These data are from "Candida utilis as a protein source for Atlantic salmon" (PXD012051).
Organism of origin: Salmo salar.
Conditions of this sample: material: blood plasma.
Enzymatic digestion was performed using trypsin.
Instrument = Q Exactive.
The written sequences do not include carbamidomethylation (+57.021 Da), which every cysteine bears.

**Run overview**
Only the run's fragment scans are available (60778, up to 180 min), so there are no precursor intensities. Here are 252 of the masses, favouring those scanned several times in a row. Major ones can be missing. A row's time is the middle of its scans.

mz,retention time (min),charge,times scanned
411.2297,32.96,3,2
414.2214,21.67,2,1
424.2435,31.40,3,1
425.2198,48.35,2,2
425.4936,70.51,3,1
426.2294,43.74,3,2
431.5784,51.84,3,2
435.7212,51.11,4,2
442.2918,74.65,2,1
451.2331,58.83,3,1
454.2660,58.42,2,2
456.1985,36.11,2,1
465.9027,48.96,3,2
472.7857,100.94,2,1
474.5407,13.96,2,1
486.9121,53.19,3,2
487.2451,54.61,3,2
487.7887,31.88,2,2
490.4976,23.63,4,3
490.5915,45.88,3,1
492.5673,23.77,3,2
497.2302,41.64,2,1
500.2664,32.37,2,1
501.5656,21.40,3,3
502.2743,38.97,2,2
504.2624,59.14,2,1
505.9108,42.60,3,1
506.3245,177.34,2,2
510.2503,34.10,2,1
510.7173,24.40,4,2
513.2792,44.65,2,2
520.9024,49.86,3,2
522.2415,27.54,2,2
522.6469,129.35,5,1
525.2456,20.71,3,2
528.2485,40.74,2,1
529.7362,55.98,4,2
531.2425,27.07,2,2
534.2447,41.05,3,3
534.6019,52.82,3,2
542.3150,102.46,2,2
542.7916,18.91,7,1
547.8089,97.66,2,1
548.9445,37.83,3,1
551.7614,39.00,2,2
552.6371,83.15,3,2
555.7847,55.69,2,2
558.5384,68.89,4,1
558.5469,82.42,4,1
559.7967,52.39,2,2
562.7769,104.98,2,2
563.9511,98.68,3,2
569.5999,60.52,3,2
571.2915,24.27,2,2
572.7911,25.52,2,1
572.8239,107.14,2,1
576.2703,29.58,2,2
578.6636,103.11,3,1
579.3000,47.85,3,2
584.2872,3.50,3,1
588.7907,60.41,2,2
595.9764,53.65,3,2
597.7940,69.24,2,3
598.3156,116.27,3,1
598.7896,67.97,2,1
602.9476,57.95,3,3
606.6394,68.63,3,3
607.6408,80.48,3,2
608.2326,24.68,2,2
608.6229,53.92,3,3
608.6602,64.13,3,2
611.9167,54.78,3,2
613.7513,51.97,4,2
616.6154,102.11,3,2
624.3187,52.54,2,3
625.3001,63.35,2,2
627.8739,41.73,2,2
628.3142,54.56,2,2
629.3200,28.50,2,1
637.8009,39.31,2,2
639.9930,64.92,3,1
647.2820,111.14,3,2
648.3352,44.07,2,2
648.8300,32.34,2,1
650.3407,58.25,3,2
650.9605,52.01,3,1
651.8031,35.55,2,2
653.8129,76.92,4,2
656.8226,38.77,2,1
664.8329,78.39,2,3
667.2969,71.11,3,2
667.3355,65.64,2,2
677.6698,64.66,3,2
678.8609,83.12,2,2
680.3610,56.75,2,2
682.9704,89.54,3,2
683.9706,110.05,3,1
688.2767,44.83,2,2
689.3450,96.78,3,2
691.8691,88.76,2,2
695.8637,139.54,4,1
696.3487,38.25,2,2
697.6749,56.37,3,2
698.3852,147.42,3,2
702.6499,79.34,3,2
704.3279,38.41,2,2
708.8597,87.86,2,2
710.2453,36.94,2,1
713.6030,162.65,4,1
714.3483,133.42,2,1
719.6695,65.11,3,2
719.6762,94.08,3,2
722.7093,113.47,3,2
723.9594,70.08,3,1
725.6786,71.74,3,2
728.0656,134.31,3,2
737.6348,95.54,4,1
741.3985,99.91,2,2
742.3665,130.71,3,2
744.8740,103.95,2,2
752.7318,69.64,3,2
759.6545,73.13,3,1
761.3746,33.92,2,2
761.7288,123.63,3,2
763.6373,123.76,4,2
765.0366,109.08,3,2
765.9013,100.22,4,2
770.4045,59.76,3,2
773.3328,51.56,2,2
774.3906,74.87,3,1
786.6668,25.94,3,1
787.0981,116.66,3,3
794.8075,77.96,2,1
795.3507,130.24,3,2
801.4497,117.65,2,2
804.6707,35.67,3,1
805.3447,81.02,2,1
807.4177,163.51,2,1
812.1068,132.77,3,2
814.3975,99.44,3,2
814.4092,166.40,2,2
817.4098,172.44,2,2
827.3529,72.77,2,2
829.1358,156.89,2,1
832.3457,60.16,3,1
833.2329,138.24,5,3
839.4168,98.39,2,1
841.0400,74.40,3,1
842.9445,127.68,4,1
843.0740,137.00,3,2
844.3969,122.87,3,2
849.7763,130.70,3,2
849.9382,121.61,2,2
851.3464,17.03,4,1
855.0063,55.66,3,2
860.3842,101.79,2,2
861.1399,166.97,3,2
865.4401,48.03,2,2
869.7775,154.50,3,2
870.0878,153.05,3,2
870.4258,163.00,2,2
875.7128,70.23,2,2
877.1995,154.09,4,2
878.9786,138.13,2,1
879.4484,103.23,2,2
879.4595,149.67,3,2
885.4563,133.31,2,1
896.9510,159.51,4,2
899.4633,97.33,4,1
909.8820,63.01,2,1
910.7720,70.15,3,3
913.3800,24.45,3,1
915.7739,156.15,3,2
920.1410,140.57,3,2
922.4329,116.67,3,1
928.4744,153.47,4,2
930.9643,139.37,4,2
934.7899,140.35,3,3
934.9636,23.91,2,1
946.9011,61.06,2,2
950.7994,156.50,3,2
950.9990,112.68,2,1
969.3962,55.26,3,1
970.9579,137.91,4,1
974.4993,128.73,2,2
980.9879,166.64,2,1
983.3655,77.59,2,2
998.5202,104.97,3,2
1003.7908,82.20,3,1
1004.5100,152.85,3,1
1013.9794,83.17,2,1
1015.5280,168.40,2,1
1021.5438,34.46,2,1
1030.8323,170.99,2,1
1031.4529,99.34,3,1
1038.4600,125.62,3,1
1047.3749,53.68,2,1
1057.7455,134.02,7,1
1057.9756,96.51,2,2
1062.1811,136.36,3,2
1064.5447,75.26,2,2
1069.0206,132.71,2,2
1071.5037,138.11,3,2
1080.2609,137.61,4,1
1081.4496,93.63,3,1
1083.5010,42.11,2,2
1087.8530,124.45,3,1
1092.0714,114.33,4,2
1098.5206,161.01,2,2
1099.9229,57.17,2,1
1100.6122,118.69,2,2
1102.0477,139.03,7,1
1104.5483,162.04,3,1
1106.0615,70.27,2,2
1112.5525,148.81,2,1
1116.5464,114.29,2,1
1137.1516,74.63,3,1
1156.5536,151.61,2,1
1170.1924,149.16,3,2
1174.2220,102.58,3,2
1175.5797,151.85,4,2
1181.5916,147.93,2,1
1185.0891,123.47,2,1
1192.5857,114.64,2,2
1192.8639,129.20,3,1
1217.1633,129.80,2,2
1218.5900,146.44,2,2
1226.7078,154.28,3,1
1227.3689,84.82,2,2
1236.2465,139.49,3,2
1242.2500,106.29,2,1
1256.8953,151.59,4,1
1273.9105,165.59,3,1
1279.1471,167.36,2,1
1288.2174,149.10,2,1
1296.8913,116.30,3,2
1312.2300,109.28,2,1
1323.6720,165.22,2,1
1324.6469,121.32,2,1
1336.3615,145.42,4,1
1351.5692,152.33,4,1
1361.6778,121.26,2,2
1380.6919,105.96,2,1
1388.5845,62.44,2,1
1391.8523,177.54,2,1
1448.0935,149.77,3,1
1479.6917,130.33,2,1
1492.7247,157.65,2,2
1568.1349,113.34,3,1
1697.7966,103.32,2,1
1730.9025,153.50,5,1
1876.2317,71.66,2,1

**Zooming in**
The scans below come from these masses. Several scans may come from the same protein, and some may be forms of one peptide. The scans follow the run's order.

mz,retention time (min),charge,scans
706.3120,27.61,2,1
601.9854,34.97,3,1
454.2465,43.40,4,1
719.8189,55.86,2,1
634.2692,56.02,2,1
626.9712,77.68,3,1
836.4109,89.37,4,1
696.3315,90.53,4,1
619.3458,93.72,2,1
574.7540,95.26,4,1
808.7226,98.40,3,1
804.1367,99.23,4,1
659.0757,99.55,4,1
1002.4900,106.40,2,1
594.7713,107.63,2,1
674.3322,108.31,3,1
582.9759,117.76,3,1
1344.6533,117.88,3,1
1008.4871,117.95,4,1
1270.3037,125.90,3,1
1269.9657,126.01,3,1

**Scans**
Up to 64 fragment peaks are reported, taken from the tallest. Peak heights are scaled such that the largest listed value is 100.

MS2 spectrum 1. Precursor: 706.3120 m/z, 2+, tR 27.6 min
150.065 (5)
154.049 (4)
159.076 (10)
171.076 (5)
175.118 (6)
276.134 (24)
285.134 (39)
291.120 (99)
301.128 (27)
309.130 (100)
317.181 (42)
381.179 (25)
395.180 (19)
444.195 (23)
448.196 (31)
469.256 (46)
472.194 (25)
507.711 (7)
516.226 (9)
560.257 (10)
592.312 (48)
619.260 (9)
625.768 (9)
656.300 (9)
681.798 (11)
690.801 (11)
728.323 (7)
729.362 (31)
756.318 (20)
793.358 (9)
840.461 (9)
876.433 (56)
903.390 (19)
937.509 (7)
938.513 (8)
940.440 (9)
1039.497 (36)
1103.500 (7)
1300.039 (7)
Labelled peaks: 276.134 internal FQ; 285.134 internal FH; 291.120 b3-H2O+; 301.128 b5-H2O++; 309.130 b3+; 317.181 y3-CH4SO+; 381.179 y3+; 444.195 a4+; 448.196 internal HYF; 472.194 b4+; 507.711 b8-NH3++; 516.226 b8++; 560.257 internal FHFQ; 619.260 b5+; 656.300 y5+; 728.323 a6+; 729.362 y6-CH4SO+; 756.318 b6+; 793.358 y6+; 876.433 y7-CH4SO+; 903.390 b7+; 940.440 y7+; 1039.497 y8-CH4SO+; 1103.500 y8+
Best hit: GNHYFHFQSM[+15.9949]K
ID confidence: 99%
Alternative assignments: nothing close
Protein: Hemopexin (hpxa, A0A1S3PQV6)

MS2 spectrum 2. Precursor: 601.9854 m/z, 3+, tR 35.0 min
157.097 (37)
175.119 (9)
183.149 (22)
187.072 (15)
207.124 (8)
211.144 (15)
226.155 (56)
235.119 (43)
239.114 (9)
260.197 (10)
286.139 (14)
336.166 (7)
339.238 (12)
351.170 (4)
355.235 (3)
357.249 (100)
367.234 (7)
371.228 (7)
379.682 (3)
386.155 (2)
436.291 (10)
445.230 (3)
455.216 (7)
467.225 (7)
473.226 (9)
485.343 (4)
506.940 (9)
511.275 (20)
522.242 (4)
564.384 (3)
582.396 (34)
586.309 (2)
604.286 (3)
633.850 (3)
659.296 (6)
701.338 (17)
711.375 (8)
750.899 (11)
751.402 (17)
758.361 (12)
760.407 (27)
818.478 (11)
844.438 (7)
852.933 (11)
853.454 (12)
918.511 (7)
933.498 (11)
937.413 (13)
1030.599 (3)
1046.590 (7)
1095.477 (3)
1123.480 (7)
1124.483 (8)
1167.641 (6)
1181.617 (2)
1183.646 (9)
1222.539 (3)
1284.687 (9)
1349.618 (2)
Labelled peaks: no ion series assigned
Best hit: not identified

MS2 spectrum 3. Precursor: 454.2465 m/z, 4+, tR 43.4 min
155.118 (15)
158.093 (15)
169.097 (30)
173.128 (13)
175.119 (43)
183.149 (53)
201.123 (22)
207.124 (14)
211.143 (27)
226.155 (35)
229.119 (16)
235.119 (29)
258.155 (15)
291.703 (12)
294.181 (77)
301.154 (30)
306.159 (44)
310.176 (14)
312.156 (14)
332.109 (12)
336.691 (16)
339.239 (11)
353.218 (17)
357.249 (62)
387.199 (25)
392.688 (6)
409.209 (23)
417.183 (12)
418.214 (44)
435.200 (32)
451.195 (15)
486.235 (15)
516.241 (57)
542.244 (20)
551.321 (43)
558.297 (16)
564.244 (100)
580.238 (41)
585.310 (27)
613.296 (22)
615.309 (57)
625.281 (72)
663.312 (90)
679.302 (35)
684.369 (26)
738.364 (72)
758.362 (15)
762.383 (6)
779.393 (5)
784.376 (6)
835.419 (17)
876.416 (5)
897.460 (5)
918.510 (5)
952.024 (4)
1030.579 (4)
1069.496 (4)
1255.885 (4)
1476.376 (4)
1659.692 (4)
Labelled peaks: 155.118 a2+; 291.703 y5++; 312.156 b3+; 339.239 y3-H2O+; 357.249 y3+; 392.688 b7++; 409.209 b4+; 784.376 b7+; 897.460 b8+; 1030.579 y9+; 1069.496 b10+
Best hit: [+26.0157]-VGEPHTHLDGYPKPLK
ID confidence: 35%
Alternative assignments: nothing close
Protein: Hemopexin (hpxa, A0A1S3PQV6), if the peptide is right

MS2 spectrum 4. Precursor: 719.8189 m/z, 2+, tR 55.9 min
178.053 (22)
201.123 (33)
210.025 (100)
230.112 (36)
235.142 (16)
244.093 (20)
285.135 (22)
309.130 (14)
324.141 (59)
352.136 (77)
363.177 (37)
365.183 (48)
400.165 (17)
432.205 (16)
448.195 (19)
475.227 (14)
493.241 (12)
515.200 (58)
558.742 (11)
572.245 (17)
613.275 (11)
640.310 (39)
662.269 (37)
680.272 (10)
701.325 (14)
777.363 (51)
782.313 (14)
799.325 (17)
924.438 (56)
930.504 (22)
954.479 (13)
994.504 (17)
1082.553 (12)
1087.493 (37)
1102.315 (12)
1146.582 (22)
Labelled peaks: 285.135 internal FH; 324.141 a3+; 352.136 b3+; 365.183 y3+; 400.165 b6++; 432.205 internal FHF; 448.195 internal HYF; 475.227 y4-H2O+; 493.241 y4+; 515.200 b4+; 572.245 b9-H2O++; 640.310 y5+; 662.269 b5+; 777.363 y6+; 782.313 b6-NH3+; 799.325 b6+; 924.438 y7+; 1087.493 y8+
Best hit: [+43.0058]-GNHYFHFQSMK
ID confidence: 85%
Alternative assignments: nothing close
Protein: Hemopexin (hpxa, A0A1S3PQV6)

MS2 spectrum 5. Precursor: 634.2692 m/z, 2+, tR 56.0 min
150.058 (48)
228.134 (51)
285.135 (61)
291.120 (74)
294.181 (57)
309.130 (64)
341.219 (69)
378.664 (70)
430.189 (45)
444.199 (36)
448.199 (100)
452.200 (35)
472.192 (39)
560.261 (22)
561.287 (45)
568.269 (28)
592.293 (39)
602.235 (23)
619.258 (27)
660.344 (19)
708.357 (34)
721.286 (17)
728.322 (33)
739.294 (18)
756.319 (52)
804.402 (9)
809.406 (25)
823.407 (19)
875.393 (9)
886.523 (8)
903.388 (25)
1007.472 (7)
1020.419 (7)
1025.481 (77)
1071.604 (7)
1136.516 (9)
Against scan 1, the neutral mass is about 144.09 Da lighter. Recurring here: that scan's b3+, b4+, b5+, b6+ and b7+.
Labelled peaks: 150.058 y1+; 291.120 b3-H2O+; 309.130 b3+; 378.664 b6++; 444.199 a4+; 448.199 internal HYF; 452.200 b7++; 472.192 b4+; 560.261 internal FHFQ; 602.235 b5-NH3+; 619.258 b5+; 728.322 a6+; 739.294 b6-NH3+; 756.319 b6+; 875.393 a7+; 903.388 b7+
Best hit: GNHYFHFQSM
ID confidence: 99%
Alternative assignments: nothing close
Protein: Hemopexin (hpxa, A0A1S3PQV6)

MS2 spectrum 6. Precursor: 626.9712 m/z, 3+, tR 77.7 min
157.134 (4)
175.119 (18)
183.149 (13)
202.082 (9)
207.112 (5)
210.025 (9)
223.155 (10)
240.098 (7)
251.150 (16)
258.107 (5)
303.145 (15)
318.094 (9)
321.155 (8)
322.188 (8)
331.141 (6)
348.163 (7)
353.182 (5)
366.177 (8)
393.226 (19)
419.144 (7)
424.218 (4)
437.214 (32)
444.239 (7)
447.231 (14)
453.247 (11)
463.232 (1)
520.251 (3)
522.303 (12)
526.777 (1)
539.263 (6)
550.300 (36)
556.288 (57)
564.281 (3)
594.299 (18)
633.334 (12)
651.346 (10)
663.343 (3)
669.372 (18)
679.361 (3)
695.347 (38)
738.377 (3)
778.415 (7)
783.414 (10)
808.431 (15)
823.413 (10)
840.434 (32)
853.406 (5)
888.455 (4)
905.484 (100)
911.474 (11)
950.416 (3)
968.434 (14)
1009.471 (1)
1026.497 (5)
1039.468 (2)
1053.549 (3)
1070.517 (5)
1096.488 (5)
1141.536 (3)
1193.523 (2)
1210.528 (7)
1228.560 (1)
Labelled peaks: 175.119 y1+; 223.155 a2+; 251.150 b2+; 318.094 internal SDD; 322.188 y2+; 348.163 b3-H2O+; 366.177 b3+; 393.226 y3+; 419.144 internal TSDD; 437.214 b4+; 522.303 a5+; 539.263 y4-NH3+; 550.300 b5+; 556.288 y4+; 633.334 b6-H2O+; 651.346 b6+; 669.372 y5+; 738.377 b7+; 783.414 y6+; 823.413 y7-NH3+; 840.434 y7+; 853.406 b8+; 911.474 y8+; 950.416 b9-H2O+; 968.434 b9+; 1009.471 y9-NH3+; 1026.497 y9+; 1039.468 b10+; 1096.488 b11+; 1141.536 y10+; 1210.528 b12+; 1228.560 y11+
Best hit: HLDAITSDDAGNIYAFR
ID confidence: 99%
Alternative assignments: nothing close
Protein: Hemopexin (hpxa, A0A1S3PQV6)

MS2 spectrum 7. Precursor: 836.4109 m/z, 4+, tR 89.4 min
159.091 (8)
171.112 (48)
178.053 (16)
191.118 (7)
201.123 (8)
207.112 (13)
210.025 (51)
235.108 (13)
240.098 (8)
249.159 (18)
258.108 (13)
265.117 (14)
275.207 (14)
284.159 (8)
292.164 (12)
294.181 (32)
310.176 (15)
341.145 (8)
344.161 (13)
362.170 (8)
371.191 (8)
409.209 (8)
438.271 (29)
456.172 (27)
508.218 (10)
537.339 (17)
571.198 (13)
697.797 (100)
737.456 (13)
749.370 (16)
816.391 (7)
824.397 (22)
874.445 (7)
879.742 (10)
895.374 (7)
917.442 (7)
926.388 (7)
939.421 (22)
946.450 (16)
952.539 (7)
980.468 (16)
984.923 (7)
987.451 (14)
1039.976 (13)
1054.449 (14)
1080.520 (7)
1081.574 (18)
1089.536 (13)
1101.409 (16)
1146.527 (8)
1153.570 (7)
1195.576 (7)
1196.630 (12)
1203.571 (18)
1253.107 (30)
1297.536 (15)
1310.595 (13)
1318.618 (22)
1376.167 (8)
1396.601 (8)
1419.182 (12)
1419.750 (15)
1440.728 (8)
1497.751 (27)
Labelled peaks: 171.112 b2+; 275.207 y2+; 438.271 y3+; 537.339 y4+; 737.456 y6+; 749.370 y13++; 874.445 y15++; 952.539 y8+; 1080.520 y18-NH3++; 1081.574 y9+; 1196.630 y10+; 1203.571 y20++; 1253.107 y21++; 1318.618 y22++; 1440.728 y12+; 1497.751 y13+
Best hit: VAFSTSLMVNDEHYHLGPFDENTTVVYKK via the M+1 peak
ID confidence: 99%
Alternative assignments: nothing close
Protein: Cerebellin-2 (LOC123727253, A0ABM3CYA5)

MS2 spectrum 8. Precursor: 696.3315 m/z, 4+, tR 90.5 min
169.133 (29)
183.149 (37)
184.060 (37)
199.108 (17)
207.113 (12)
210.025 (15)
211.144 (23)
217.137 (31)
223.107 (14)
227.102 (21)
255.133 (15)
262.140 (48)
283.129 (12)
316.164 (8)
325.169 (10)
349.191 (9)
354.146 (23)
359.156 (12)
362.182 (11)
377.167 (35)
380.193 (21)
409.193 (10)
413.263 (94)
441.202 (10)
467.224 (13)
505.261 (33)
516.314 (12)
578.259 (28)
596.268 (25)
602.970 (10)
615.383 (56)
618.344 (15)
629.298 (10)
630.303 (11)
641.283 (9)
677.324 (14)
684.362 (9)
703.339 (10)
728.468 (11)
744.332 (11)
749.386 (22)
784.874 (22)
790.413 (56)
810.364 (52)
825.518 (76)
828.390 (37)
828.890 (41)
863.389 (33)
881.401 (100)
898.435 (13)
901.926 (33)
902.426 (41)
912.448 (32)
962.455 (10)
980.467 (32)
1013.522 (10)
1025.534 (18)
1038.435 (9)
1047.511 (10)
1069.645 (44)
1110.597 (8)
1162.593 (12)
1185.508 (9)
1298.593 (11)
Labelled peaks: 262.140 y2+; 359.156 y3-H2O+; 362.182 b3-H2O+; 377.167 y3+; 380.193 b3+; 441.202 b8++; 467.224 b4+; 505.261 y4+; 578.259 b5-H2O+; 596.268 b5+; 618.344 y5+; 630.303 y10-NH3++; 677.324 b6-H2O+; 703.339 y11++; 749.386 y6+; 784.874 y12++; 810.364 b7+; 828.390 y13++; 828.890 y13++ iso1; 863.389 b8-H2O+; 881.401 b8+; 901.926 y14++; 902.426 y14++ iso1; 912.448 y7+; 962.455 b9-H2O+; 980.467 b9+; 1025.534 y8+; 1162.593 y9+
Best hit: ELHSEVDAVFSYENHLYMIKDDK
ID confidence: 99%
Alternative assignments: nothing close
Protein: Hemopexin (hpxa, A0A1S3PQV6)

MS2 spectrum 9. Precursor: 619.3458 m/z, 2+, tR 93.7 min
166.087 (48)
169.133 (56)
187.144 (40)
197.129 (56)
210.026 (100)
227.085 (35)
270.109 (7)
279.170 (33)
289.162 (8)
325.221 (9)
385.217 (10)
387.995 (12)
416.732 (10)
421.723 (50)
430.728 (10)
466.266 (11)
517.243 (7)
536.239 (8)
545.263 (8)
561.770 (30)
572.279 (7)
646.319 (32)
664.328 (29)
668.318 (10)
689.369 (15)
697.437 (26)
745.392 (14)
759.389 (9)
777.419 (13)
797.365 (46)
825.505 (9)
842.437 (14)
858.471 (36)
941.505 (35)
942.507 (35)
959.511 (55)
Labelled peaks: 166.087 y1+; 169.133 a2+; 197.129 b2+; 279.170 y2+; 325.221 internal PVK; 858.471 b8+; 941.505 b9-H2O+; 942.507 y8+; 959.511 b9+
Best hit: VPVKEGTFTLF
ID confidence: 99%
Alternative assignments: nothing close
Protein: Hemopexin (hpxa, A0A1S3PQV6)

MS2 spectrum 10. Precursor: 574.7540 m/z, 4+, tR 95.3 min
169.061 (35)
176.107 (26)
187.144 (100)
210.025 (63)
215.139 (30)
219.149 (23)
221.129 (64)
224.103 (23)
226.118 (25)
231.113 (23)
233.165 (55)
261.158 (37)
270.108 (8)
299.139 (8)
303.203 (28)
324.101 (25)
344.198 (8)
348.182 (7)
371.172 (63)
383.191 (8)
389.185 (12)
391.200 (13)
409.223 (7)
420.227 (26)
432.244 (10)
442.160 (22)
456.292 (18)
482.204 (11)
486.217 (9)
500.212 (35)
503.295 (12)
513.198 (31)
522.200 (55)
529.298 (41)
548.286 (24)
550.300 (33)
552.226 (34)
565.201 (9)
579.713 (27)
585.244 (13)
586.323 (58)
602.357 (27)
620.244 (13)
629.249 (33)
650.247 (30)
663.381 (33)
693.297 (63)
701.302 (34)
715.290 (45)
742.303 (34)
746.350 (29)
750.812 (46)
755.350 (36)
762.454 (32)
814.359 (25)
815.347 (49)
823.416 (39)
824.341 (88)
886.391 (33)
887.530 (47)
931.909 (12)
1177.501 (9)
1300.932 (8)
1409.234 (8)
Labelled peaks: 169.061 b2-H2O+; 270.108 b3-H2O+; 303.203 y3+; 383.191 internal PEGV; 391.200 internal FDK; 432.244 y4+; 529.298 y5+; 579.713 y11++; 586.323 y6+; 620.244 y12-H2O++; 629.249 y12++; 693.297 y13++; 701.302 b13-H2O++; 742.303 y14-NH3++; 746.350 y7+; 750.812 y14++; 824.341 y15++
Best hit: EGTFTLFDKVDAGMCGPEGVK, carrying a calcium ion in place of two protons (+37.947 Da) at an undetermined site
ID confidence: 90%
Alternative assignments: nothing close
Protein: Hemopexin (hpxa, A0A1S3PQV6)

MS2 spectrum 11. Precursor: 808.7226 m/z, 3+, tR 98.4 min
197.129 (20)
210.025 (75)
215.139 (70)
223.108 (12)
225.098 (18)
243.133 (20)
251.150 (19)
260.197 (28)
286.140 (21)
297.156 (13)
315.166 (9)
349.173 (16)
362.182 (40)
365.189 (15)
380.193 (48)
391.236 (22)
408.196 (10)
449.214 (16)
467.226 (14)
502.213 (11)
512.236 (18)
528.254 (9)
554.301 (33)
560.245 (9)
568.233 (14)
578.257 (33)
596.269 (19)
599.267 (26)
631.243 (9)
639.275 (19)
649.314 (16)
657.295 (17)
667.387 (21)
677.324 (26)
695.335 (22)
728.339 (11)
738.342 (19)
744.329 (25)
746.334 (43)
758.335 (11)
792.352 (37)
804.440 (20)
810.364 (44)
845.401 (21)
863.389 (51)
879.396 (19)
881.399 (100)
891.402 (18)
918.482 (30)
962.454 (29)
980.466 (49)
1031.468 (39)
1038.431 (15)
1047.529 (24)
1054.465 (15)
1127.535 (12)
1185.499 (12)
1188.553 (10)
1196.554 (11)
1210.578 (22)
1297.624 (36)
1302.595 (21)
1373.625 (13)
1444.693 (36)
Relative to scan 8, this peptide measures about 358.15 Da lighter. Recurring here: that scan's b3+, b4+, b5+, b7+, b8+ and b9+. Shifted by that mass: scan 8's y5+ to 260.197 (y2+ here), y6+ to 391.236 (y3+ here), y7+ to 554.301 (y4+ here), y8+ to 667.387 (y5+ here), y9+ to 804.440 (y6+ here).
Labelled peaks: 215.139 a2+; 225.098 internal HS; 243.133 b2+; 251.150 internal LH; 260.197 y2+; 286.140 internal VDA; 362.182 b3-H2O+; 380.193 b3+; 391.236 y3+; 408.196 internal LYM; 449.214 b4-H2O+; 467.226 b4+; 528.254 internal NHLY; 554.301 y4+; 578.257 b5-H2O+; 596.269 b5+; 649.314 y10++; 667.387 y5+; 677.324 b6-H2O+; 695.335 b6+; 792.352 b7-H2O+; 804.440 y6+; 810.364 b7+; 863.389 b8-H2O+; 879.396 b15++; 881.399 b8+; 918.482 y7+; 962.454 b9-H2O+; 980.466 b9+; 1047.529 y8+; 1127.535 b10+; 1196.554 b11-H2O+; 1210.578 y9+; 1297.624 y10+; 1444.693 y11+
Best hit: ELHSEVDAVFSYENHLYMIK
ID confidence: 99%
Alternative assignments: nothing close
Protein: Hemopexin (hpxa, A0A1S3PQV6)

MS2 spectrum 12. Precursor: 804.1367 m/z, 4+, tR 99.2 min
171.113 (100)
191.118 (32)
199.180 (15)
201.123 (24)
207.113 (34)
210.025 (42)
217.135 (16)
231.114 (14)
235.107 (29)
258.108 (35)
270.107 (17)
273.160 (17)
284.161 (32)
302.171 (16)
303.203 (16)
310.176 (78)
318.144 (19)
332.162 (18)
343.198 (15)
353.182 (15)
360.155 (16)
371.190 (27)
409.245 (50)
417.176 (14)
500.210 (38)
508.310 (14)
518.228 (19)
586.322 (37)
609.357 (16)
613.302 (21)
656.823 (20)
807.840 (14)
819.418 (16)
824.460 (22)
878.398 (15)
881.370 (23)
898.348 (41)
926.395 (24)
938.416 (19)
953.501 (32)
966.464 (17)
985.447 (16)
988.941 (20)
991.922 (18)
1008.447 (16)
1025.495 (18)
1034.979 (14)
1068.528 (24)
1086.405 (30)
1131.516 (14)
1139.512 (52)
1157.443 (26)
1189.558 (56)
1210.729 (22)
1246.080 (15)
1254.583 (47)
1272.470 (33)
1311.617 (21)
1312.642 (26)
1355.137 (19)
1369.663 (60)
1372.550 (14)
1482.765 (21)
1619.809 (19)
Labelled peaks: 171.113 b2+; 284.161 internal TSL-H2O; 302.171 internal TSL; 310.176 y2+; 332.162 internal SLM; 360.155 internal PFD; 409.245 y3+; 417.176 internal GPFD; 508.310 y4+; 609.357 y5+; 656.823 y11++; 819.418 b8-H2O+; 824.460 y7+; 953.501 y8+; 1068.528 y9+; 1139.512 y19++; 1246.080 y21-NH3++; 1254.583 y21++; 1312.642 y11+; 1369.663 y12+; 1482.765 y13+; 1619.809 y14+
Best hit: VAFSTSLMVNDEHYHLGPFDENTTVVYK
ID confidence: 99%
Alternative assignments: nothing close
Protein: Cerebellin-2 (LOC123727253, A0ABM3CYA5)

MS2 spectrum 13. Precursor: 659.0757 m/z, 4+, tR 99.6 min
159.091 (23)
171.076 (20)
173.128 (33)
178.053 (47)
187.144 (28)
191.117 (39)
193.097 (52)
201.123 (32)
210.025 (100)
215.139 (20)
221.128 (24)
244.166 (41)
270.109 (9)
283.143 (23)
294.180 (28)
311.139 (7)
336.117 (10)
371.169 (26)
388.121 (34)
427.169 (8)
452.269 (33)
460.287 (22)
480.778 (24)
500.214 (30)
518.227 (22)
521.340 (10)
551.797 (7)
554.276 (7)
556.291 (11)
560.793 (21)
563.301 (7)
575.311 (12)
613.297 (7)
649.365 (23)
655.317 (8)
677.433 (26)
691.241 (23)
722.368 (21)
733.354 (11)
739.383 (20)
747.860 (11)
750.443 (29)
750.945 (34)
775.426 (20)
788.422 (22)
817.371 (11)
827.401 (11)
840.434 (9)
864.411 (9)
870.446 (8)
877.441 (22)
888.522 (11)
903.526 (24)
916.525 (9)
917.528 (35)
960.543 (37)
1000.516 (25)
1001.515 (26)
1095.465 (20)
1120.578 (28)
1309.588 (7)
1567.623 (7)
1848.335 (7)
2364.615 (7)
Labelled peaks: 270.109 b3-H2O+; 294.180 y2+; 452.269 y8++; 480.778 y9++; 518.227 b5-H2O+; 521.340 y4+; 560.793 y10++; 677.433 y6+; 747.860 y14++; 903.526 y8+; 960.543 y9+; 1120.578 y10+
Best hit: EGTFTLFDKVDAGMCGPEGVKVFK via the M+1 peak
ID confidence: 90%
Alternative assignments: nothing close
Protein: Hemopexin (hpxa, A0A1S3PQV6)

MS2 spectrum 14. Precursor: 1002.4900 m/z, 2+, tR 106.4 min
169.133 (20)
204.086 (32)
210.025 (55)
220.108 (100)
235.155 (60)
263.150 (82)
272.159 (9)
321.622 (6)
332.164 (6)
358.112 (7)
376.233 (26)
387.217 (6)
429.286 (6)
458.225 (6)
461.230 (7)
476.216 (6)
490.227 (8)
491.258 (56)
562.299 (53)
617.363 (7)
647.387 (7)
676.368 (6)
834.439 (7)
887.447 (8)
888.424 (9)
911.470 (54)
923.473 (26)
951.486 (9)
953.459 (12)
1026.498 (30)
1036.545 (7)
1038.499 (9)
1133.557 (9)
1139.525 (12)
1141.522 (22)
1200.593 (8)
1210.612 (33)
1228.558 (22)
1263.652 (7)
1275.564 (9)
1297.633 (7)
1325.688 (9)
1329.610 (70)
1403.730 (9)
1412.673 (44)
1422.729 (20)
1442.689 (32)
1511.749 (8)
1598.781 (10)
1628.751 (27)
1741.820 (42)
Relative to scan 6, the neutral mass is about 125.07 Da heavier. The peaks in common include that scan's y8+, y9+, y10+ and y11+. Moved by the same mass: that scan's b2+ to 376.233 (b3+ here), b3+ to 491.258 (b4+ here), b4+ to 562.299 (b5+ here).
Labelled peaks: 235.155 a2+; 263.150 b2+; 376.233 b3+; 491.258 b4+; 562.299 b5+; 911.470 y8+; 1026.498 y9+; 1141.522 y10+; 1228.558 y11+; 1329.610 y12+; 1442.689 y13+; 1628.751 y15+
Best hit: [+26.0157]-VHLDAITSDDAGNIYAFR
ID confidence: 85%
Alternative assignments: nothing close
Protein: Hemopexin (hpxa, A0A1S3PQV6)

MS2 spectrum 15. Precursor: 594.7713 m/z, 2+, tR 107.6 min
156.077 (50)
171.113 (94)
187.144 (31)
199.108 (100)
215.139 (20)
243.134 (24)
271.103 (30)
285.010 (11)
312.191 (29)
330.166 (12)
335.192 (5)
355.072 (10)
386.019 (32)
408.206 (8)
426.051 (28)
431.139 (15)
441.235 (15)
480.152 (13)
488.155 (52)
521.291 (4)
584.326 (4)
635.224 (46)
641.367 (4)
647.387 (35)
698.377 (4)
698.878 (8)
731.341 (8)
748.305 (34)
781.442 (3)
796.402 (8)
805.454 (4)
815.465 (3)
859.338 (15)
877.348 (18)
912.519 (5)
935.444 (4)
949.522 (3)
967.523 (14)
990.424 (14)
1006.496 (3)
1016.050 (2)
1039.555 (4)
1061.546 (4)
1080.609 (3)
Labelled peaks: 156.077 y1+; 171.113 a2+; 199.108 b2+; 215.139 internal LE-CO; 243.134 internal LE; 271.103 y2+; 312.191 b3+; 431.139 y3+; 441.235 b4+; 480.152 internal FGCD; 488.155 y4+; 635.224 y5+; 748.305 y6+; 859.338 y7-H2O+; 877.348 y7+; 990.424 y8+
Best hit: [+26.0157]-TALELFGCDH
ID confidence: 85%
Alternative assignments: nothing close
Protein: Hemopexin (hpxa, A0A1S3PQV6)

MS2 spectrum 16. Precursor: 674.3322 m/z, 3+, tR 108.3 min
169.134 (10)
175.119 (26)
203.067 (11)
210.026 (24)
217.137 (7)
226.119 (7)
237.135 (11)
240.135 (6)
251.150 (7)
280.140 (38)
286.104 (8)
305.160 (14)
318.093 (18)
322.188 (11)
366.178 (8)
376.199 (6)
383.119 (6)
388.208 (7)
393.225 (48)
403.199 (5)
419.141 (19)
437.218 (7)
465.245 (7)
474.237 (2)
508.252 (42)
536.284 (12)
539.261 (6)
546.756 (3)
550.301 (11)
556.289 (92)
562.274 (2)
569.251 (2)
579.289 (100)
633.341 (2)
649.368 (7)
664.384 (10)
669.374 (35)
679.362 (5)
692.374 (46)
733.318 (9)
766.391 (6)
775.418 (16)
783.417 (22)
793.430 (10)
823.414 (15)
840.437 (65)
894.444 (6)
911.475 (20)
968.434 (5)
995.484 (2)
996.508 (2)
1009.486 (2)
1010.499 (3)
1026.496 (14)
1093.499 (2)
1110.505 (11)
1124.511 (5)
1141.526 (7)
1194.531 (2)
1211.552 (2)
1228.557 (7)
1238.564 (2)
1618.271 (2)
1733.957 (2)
Against scan 14, this peptide measures about 17.01 Da heavier. Recurring here: that scan's y8+, y9+, y10+ and y11+.
Labelled peaks: 175.119 y1+; 203.067 internal SD; 251.150 internal HL; 280.140 b2+; 305.160 y2-NH3+; 318.093 internal SDD; 322.188 y2+; 366.178 internal HLD; 376.199 y3-NH3+; 388.208 b7-H2O++; 393.225 b3+; 419.141 internal TSDD; 437.218 internal HLDA; 508.252 b4+; 539.261 y4-NH3+; 546.756 b10-H2O++; 556.289 y4+; 579.289 b5+; 669.374 y5+; 692.374 b6+; 766.391 y6-NH3+; 775.418 b7-H2O+; 783.417 y6+; 823.414 y7-NH3+; 840.437 y7+; 894.444 y8-NH3+; 911.475 y8+; 995.484 b9+; 1026.496 y9+; 1110.505 b10+; 1124.511 y10-NH3+; 1141.526 y10+; 1228.557 y11+; 1238.564 b12+
Best hit: [+43.0058]-VHLDAITSDDAGNIYAFR
ID confidence: 90%
Alternative assignments: nothing close
Protein: Hemopexin (hpxa, A0A1S3PQV6)

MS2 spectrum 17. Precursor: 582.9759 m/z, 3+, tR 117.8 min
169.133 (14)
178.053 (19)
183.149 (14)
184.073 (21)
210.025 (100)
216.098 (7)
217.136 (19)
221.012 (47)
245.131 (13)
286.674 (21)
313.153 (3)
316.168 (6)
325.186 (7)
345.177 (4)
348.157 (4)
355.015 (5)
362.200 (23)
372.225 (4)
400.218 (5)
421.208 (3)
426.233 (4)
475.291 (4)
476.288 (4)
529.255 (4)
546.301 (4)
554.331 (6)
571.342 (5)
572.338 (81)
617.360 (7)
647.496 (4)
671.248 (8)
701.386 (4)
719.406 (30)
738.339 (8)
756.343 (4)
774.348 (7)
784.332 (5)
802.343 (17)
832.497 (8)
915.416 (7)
Labelled peaks: 286.674 y5++; 325.186 internal PIN; 345.177 y3-NH3+; 348.157 b3+; 362.200 y3+; 421.208 internal SGYL; 426.233 internal PINT; 475.291 y4+; 546.301 y9-NH3++; 554.331 y5-H2O+; 572.338 y5+; 701.386 y6-H2O+; 719.406 y6+; 738.339 b7-CH4SO+; 774.348 a7+; 784.332 b7-H2O+; 802.343 b7+; 832.497 y7+; 915.416 b8+
Best hit: ISM[+15.9949]FSGYLLFPINTK
ID confidence: 99%
Alternative assignments: nothing close
Protein: Cerebellin-2 (LOC123727253, A0ABM3CYA5)

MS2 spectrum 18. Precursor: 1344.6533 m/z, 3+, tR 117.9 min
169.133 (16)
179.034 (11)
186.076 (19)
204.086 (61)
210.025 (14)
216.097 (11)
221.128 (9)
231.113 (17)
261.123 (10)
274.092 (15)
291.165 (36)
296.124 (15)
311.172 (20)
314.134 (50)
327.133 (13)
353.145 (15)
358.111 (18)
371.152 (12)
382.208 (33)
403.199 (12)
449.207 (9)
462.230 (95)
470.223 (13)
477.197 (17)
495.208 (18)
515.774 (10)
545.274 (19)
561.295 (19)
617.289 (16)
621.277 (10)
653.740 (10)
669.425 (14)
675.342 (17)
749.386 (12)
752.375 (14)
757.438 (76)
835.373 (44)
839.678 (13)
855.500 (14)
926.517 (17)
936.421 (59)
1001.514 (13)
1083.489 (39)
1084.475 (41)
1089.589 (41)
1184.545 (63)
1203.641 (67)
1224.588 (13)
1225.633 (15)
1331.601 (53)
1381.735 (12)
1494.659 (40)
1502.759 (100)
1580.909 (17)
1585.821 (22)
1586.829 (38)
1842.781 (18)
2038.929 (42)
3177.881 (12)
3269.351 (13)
Labelled peaks: 216.097 internal TN; 291.165 y3+; 296.124 internal PDT-H2O; 311.172 internal PVGG; 314.134 internal PDT; 327.133 internal YY; 382.208 internal PVGGA; 462.230 y5+; 470.223 internal PDTGV; 545.274 internal PVGGAY; 561.295 y6+; 617.289 internal PDTGVF; 669.425 b6+; 675.342 y7+; 835.373 y8+; 855.500 b8+; 926.517 b9+; 936.421 y9+; 1083.489 y10+; 1089.589 b10+; 1184.545 y11+; 1203.641 b11+; 1331.601 y12+; 1494.659 y13+; 1842.781 y17+; 2038.929 y19+
Best hit: KVITNIGEAYNPDTGVFTAPVGGAYYFTFTCNVGNSGK via the M+2 peak
ID confidence: 90%
Alternative assignments: nothing close
Protein: Cerebellin-2 (LOC123727253, A0ABM3CYA5)

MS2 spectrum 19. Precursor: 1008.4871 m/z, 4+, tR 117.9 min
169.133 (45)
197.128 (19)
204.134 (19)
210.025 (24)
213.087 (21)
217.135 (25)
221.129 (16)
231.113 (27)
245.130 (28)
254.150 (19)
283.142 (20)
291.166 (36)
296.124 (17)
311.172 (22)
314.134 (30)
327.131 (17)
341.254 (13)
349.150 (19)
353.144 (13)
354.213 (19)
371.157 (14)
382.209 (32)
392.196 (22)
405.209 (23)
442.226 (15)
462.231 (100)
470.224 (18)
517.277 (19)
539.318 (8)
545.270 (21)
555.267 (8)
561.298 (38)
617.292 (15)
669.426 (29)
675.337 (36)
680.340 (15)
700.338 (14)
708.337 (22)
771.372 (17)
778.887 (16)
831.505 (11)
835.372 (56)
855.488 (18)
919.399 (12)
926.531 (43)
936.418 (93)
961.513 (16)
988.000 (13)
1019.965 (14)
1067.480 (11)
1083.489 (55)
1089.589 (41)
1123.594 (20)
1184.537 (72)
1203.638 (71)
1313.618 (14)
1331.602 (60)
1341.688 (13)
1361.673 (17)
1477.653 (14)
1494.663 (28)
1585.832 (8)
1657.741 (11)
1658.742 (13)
Labelled peaks: 169.133 internal PV-CO; 197.128 internal PV; 204.134 y2+; 213.087 internal PD; 254.150 internal PVG; 291.166 y3+; 296.124 internal PDT-H2O; 311.172 internal PVGG; 314.134 internal PDT; 327.131 internal YY; 341.254 b3+; 349.150 internal AYN; 371.157 internal PDTG; 382.209 internal PVGGA; 405.209 y4+; 462.231 y5+; 470.224 internal PDTGV; 539.318 b5-NH3+; 545.270 internal PVGGAY; 561.298 y6+; 617.292 internal PDTGVF; 669.426 b6+; 675.337 y7+; 778.887 b15-NH3++; 835.372 y8+; 855.488 b8+; 919.399 y9-NH3+; 926.531 b9+; 936.418 y9+; 988.000 b19-NH3++; 1019.965 y19++; 1083.489 y10+; 1089.589 b10+; 1184.537 y11+; 1203.638 b11+; 1331.602 y12+; 1477.653 y13-NH3+; 1494.663 y13+; 1657.741 y14+; 1658.742 y14+ iso1
Best hit: KVITNIGEAYNPDTGVFTAPVGGAYYFTFTCNVGNSGK via the M+1 peak
ID confidence: 98%
Alternative assignments: nothing close
Protein: Cerebellin-2 (LOC123727253, A0ABM3CYA5)

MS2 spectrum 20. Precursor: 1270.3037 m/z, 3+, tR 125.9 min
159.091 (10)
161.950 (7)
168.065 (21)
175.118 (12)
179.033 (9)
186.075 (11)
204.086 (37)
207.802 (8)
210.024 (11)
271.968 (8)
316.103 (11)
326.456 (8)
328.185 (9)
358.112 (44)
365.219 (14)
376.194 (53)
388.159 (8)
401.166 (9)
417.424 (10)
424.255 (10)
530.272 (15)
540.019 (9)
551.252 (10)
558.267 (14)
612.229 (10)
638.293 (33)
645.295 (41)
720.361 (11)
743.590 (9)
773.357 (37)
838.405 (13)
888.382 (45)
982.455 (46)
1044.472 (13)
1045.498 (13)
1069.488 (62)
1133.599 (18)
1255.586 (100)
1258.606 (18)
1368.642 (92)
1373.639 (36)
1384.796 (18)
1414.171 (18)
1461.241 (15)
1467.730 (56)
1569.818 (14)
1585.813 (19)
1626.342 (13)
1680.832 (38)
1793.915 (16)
Labelled peaks: 159.091 imm W; 175.118 y1+; 328.185 internal DLV; 376.194 y3+; 388.159 internal YHS; 401.166 internal VEGD; 530.272 a5+; 558.267 b5+; 638.293 y5+; 645.295 b6+; 773.357 b8+; 838.405 y7+; 888.382 b9+; 982.455 y9+; 1044.472 b11+; 1069.488 y10+; 1255.586 y11+; 1258.606 b13+; 1368.642 y12+; 1373.639 b14+; 1467.730 y13+; 1680.832 y15+; 1793.915 y16+
Best hit: SGIYHSGAN[+0.9840]GVTLDLVEGDKINVVLWSGSSIFDNSR via the M+1 peak
ID confidence: 90%
Alternative assignments: nothing close
Protein: Cerebellin-2 (LOC123727253, A0ABM3CYA5)

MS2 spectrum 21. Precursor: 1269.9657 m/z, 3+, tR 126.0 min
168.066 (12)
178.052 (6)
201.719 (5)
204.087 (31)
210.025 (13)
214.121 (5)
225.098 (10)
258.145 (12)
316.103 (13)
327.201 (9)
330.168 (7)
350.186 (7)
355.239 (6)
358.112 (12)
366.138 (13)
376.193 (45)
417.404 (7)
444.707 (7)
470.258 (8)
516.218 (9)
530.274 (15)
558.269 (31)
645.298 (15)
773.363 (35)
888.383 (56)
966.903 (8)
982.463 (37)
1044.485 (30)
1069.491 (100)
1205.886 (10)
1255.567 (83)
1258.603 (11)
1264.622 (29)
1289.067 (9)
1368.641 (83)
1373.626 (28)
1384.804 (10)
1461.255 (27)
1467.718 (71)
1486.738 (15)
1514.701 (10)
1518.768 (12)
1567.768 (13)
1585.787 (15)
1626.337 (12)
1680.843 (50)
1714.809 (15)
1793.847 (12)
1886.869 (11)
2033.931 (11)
Labelled peaks: 225.098 internal HS; 258.145 b3+; 327.201 internal INV; 330.168 internal TLD; 376.193 y3+; 530.274 a5+; 558.269 b5+; 645.298 b6+; 773.363 b8+; 888.383 b9+; 982.463 y9+; 1044.485 b11+; 1069.491 y10+; 1255.567 y11+; 1258.603 b13+; 1368.641 y12+; 1373.626 b14+; 1467.718 y13+; 1486.738 b15+; 1567.768 b16-H2O+; 1585.787 b16+; 1680.843 y15+; 1714.809 b17+; 1886.869 b19+
Best hit: SGIYHSGAN[+0.9840]GVTLDLVEGDKINVVLWSGSSIFDNSR
ID confidence: 98%
Alternative assignments: nothing close
Protein: Cerebellin-2 (LOC123727253, A0ABM3CYA5)

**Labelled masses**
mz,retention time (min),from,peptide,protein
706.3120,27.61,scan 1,GNHYFHFQSM[+15.9949]K,hpxa
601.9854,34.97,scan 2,unknown,-
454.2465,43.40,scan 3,[+26.0157]-VGEPHTHLDGYPKPLK (only a guess),"hpxa, if the peptide is right"
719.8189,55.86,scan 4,[+43.0058]-GNHYFHFQSMK,hpxa
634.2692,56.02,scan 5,GNHYFHFQSM,hpxa
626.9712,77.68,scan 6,HLDAITSDDAGNIYAFR,hpxa
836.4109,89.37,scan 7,VAFSTSLMVNDEHYHLGPFDENTTVVYKK via the M+1 peak,Cerebellin-2 (A0ABM3CYA5)
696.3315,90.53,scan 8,ELHSEVDAVFSYENHLYMIKDDK,hpxa
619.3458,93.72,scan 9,VPVKEGTFTLF,hpxa
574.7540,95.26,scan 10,"EGTFTLFDKVDAGMCGPEGVK, carrying a calcium ion in place of two protons (+37.947 Da) at an undetermined site",hpxa
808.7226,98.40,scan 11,ELHSEVDAVFSYENHLYMIK,hpxa
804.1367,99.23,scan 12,VAFSTSLMVNDEHYHLGPFDENTTVVYK,Cerebellin-2 (A0ABM3CYA5)
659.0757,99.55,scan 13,EGTFTLFDKVDAGMCGPEGVKVFK via the M+1 peak,hpxa
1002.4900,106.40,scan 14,[+26.0157]-VHLDAITSDDAGNIYAFR,hpxa
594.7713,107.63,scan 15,[+26.0157]-TALELFGCDH,hpxa
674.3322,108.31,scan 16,[+43.0058]-VHLDAITSDDAGNIYAFR,hpxa
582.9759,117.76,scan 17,ISM[+15.9949]FSGYLLFPINTK,Cerebellin-2 (A0ABM3CYA5)
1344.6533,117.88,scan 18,KVITNIGEAYNPDTGVFTAPVGGAYYFTFTCNVGNSGK via the M+2 peak,Cerebellin-2 (A0ABM3CYA5)
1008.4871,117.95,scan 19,KVITNIGEAYNPDTGVFTAPVGGAYYFTFTCNVGNSGK via the M+1 peak,Cerebellin-2 (A0ABM3CYA5)
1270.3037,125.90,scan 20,SGIYHSGAN[+0.9840]GVTLDLVEGDKINVVLWSGSSIFDNSR via the M+1 peak,Cerebellin-2 (A0ABM3CYA5)
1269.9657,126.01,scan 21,SGIYHSGAN[+0.9840]GVTLDLVEGDKINVVLWSGSSIFDNSR,Cerebellin-2 (A0ABM3CYA5)

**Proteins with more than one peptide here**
- Scans 1, 4, 5, 6, 8, 9, 10, 11, 13, 14, 15 and 16: 10 peptides of Hemopexin (hpxa, A0A1S3PQV6). These scans cover residues 262-279, 304-326, 387-425 and 439-448 of its 448 residues. Scan 3 may belong here too.
- Scans 7, 12, 17, 18, 19, 20 and 21: 5 peptides of Cerebellin-2 (LOC123727253, A0ABM3CYA5). These scans cover residues 91-156 and 179-229 of its 229 residues.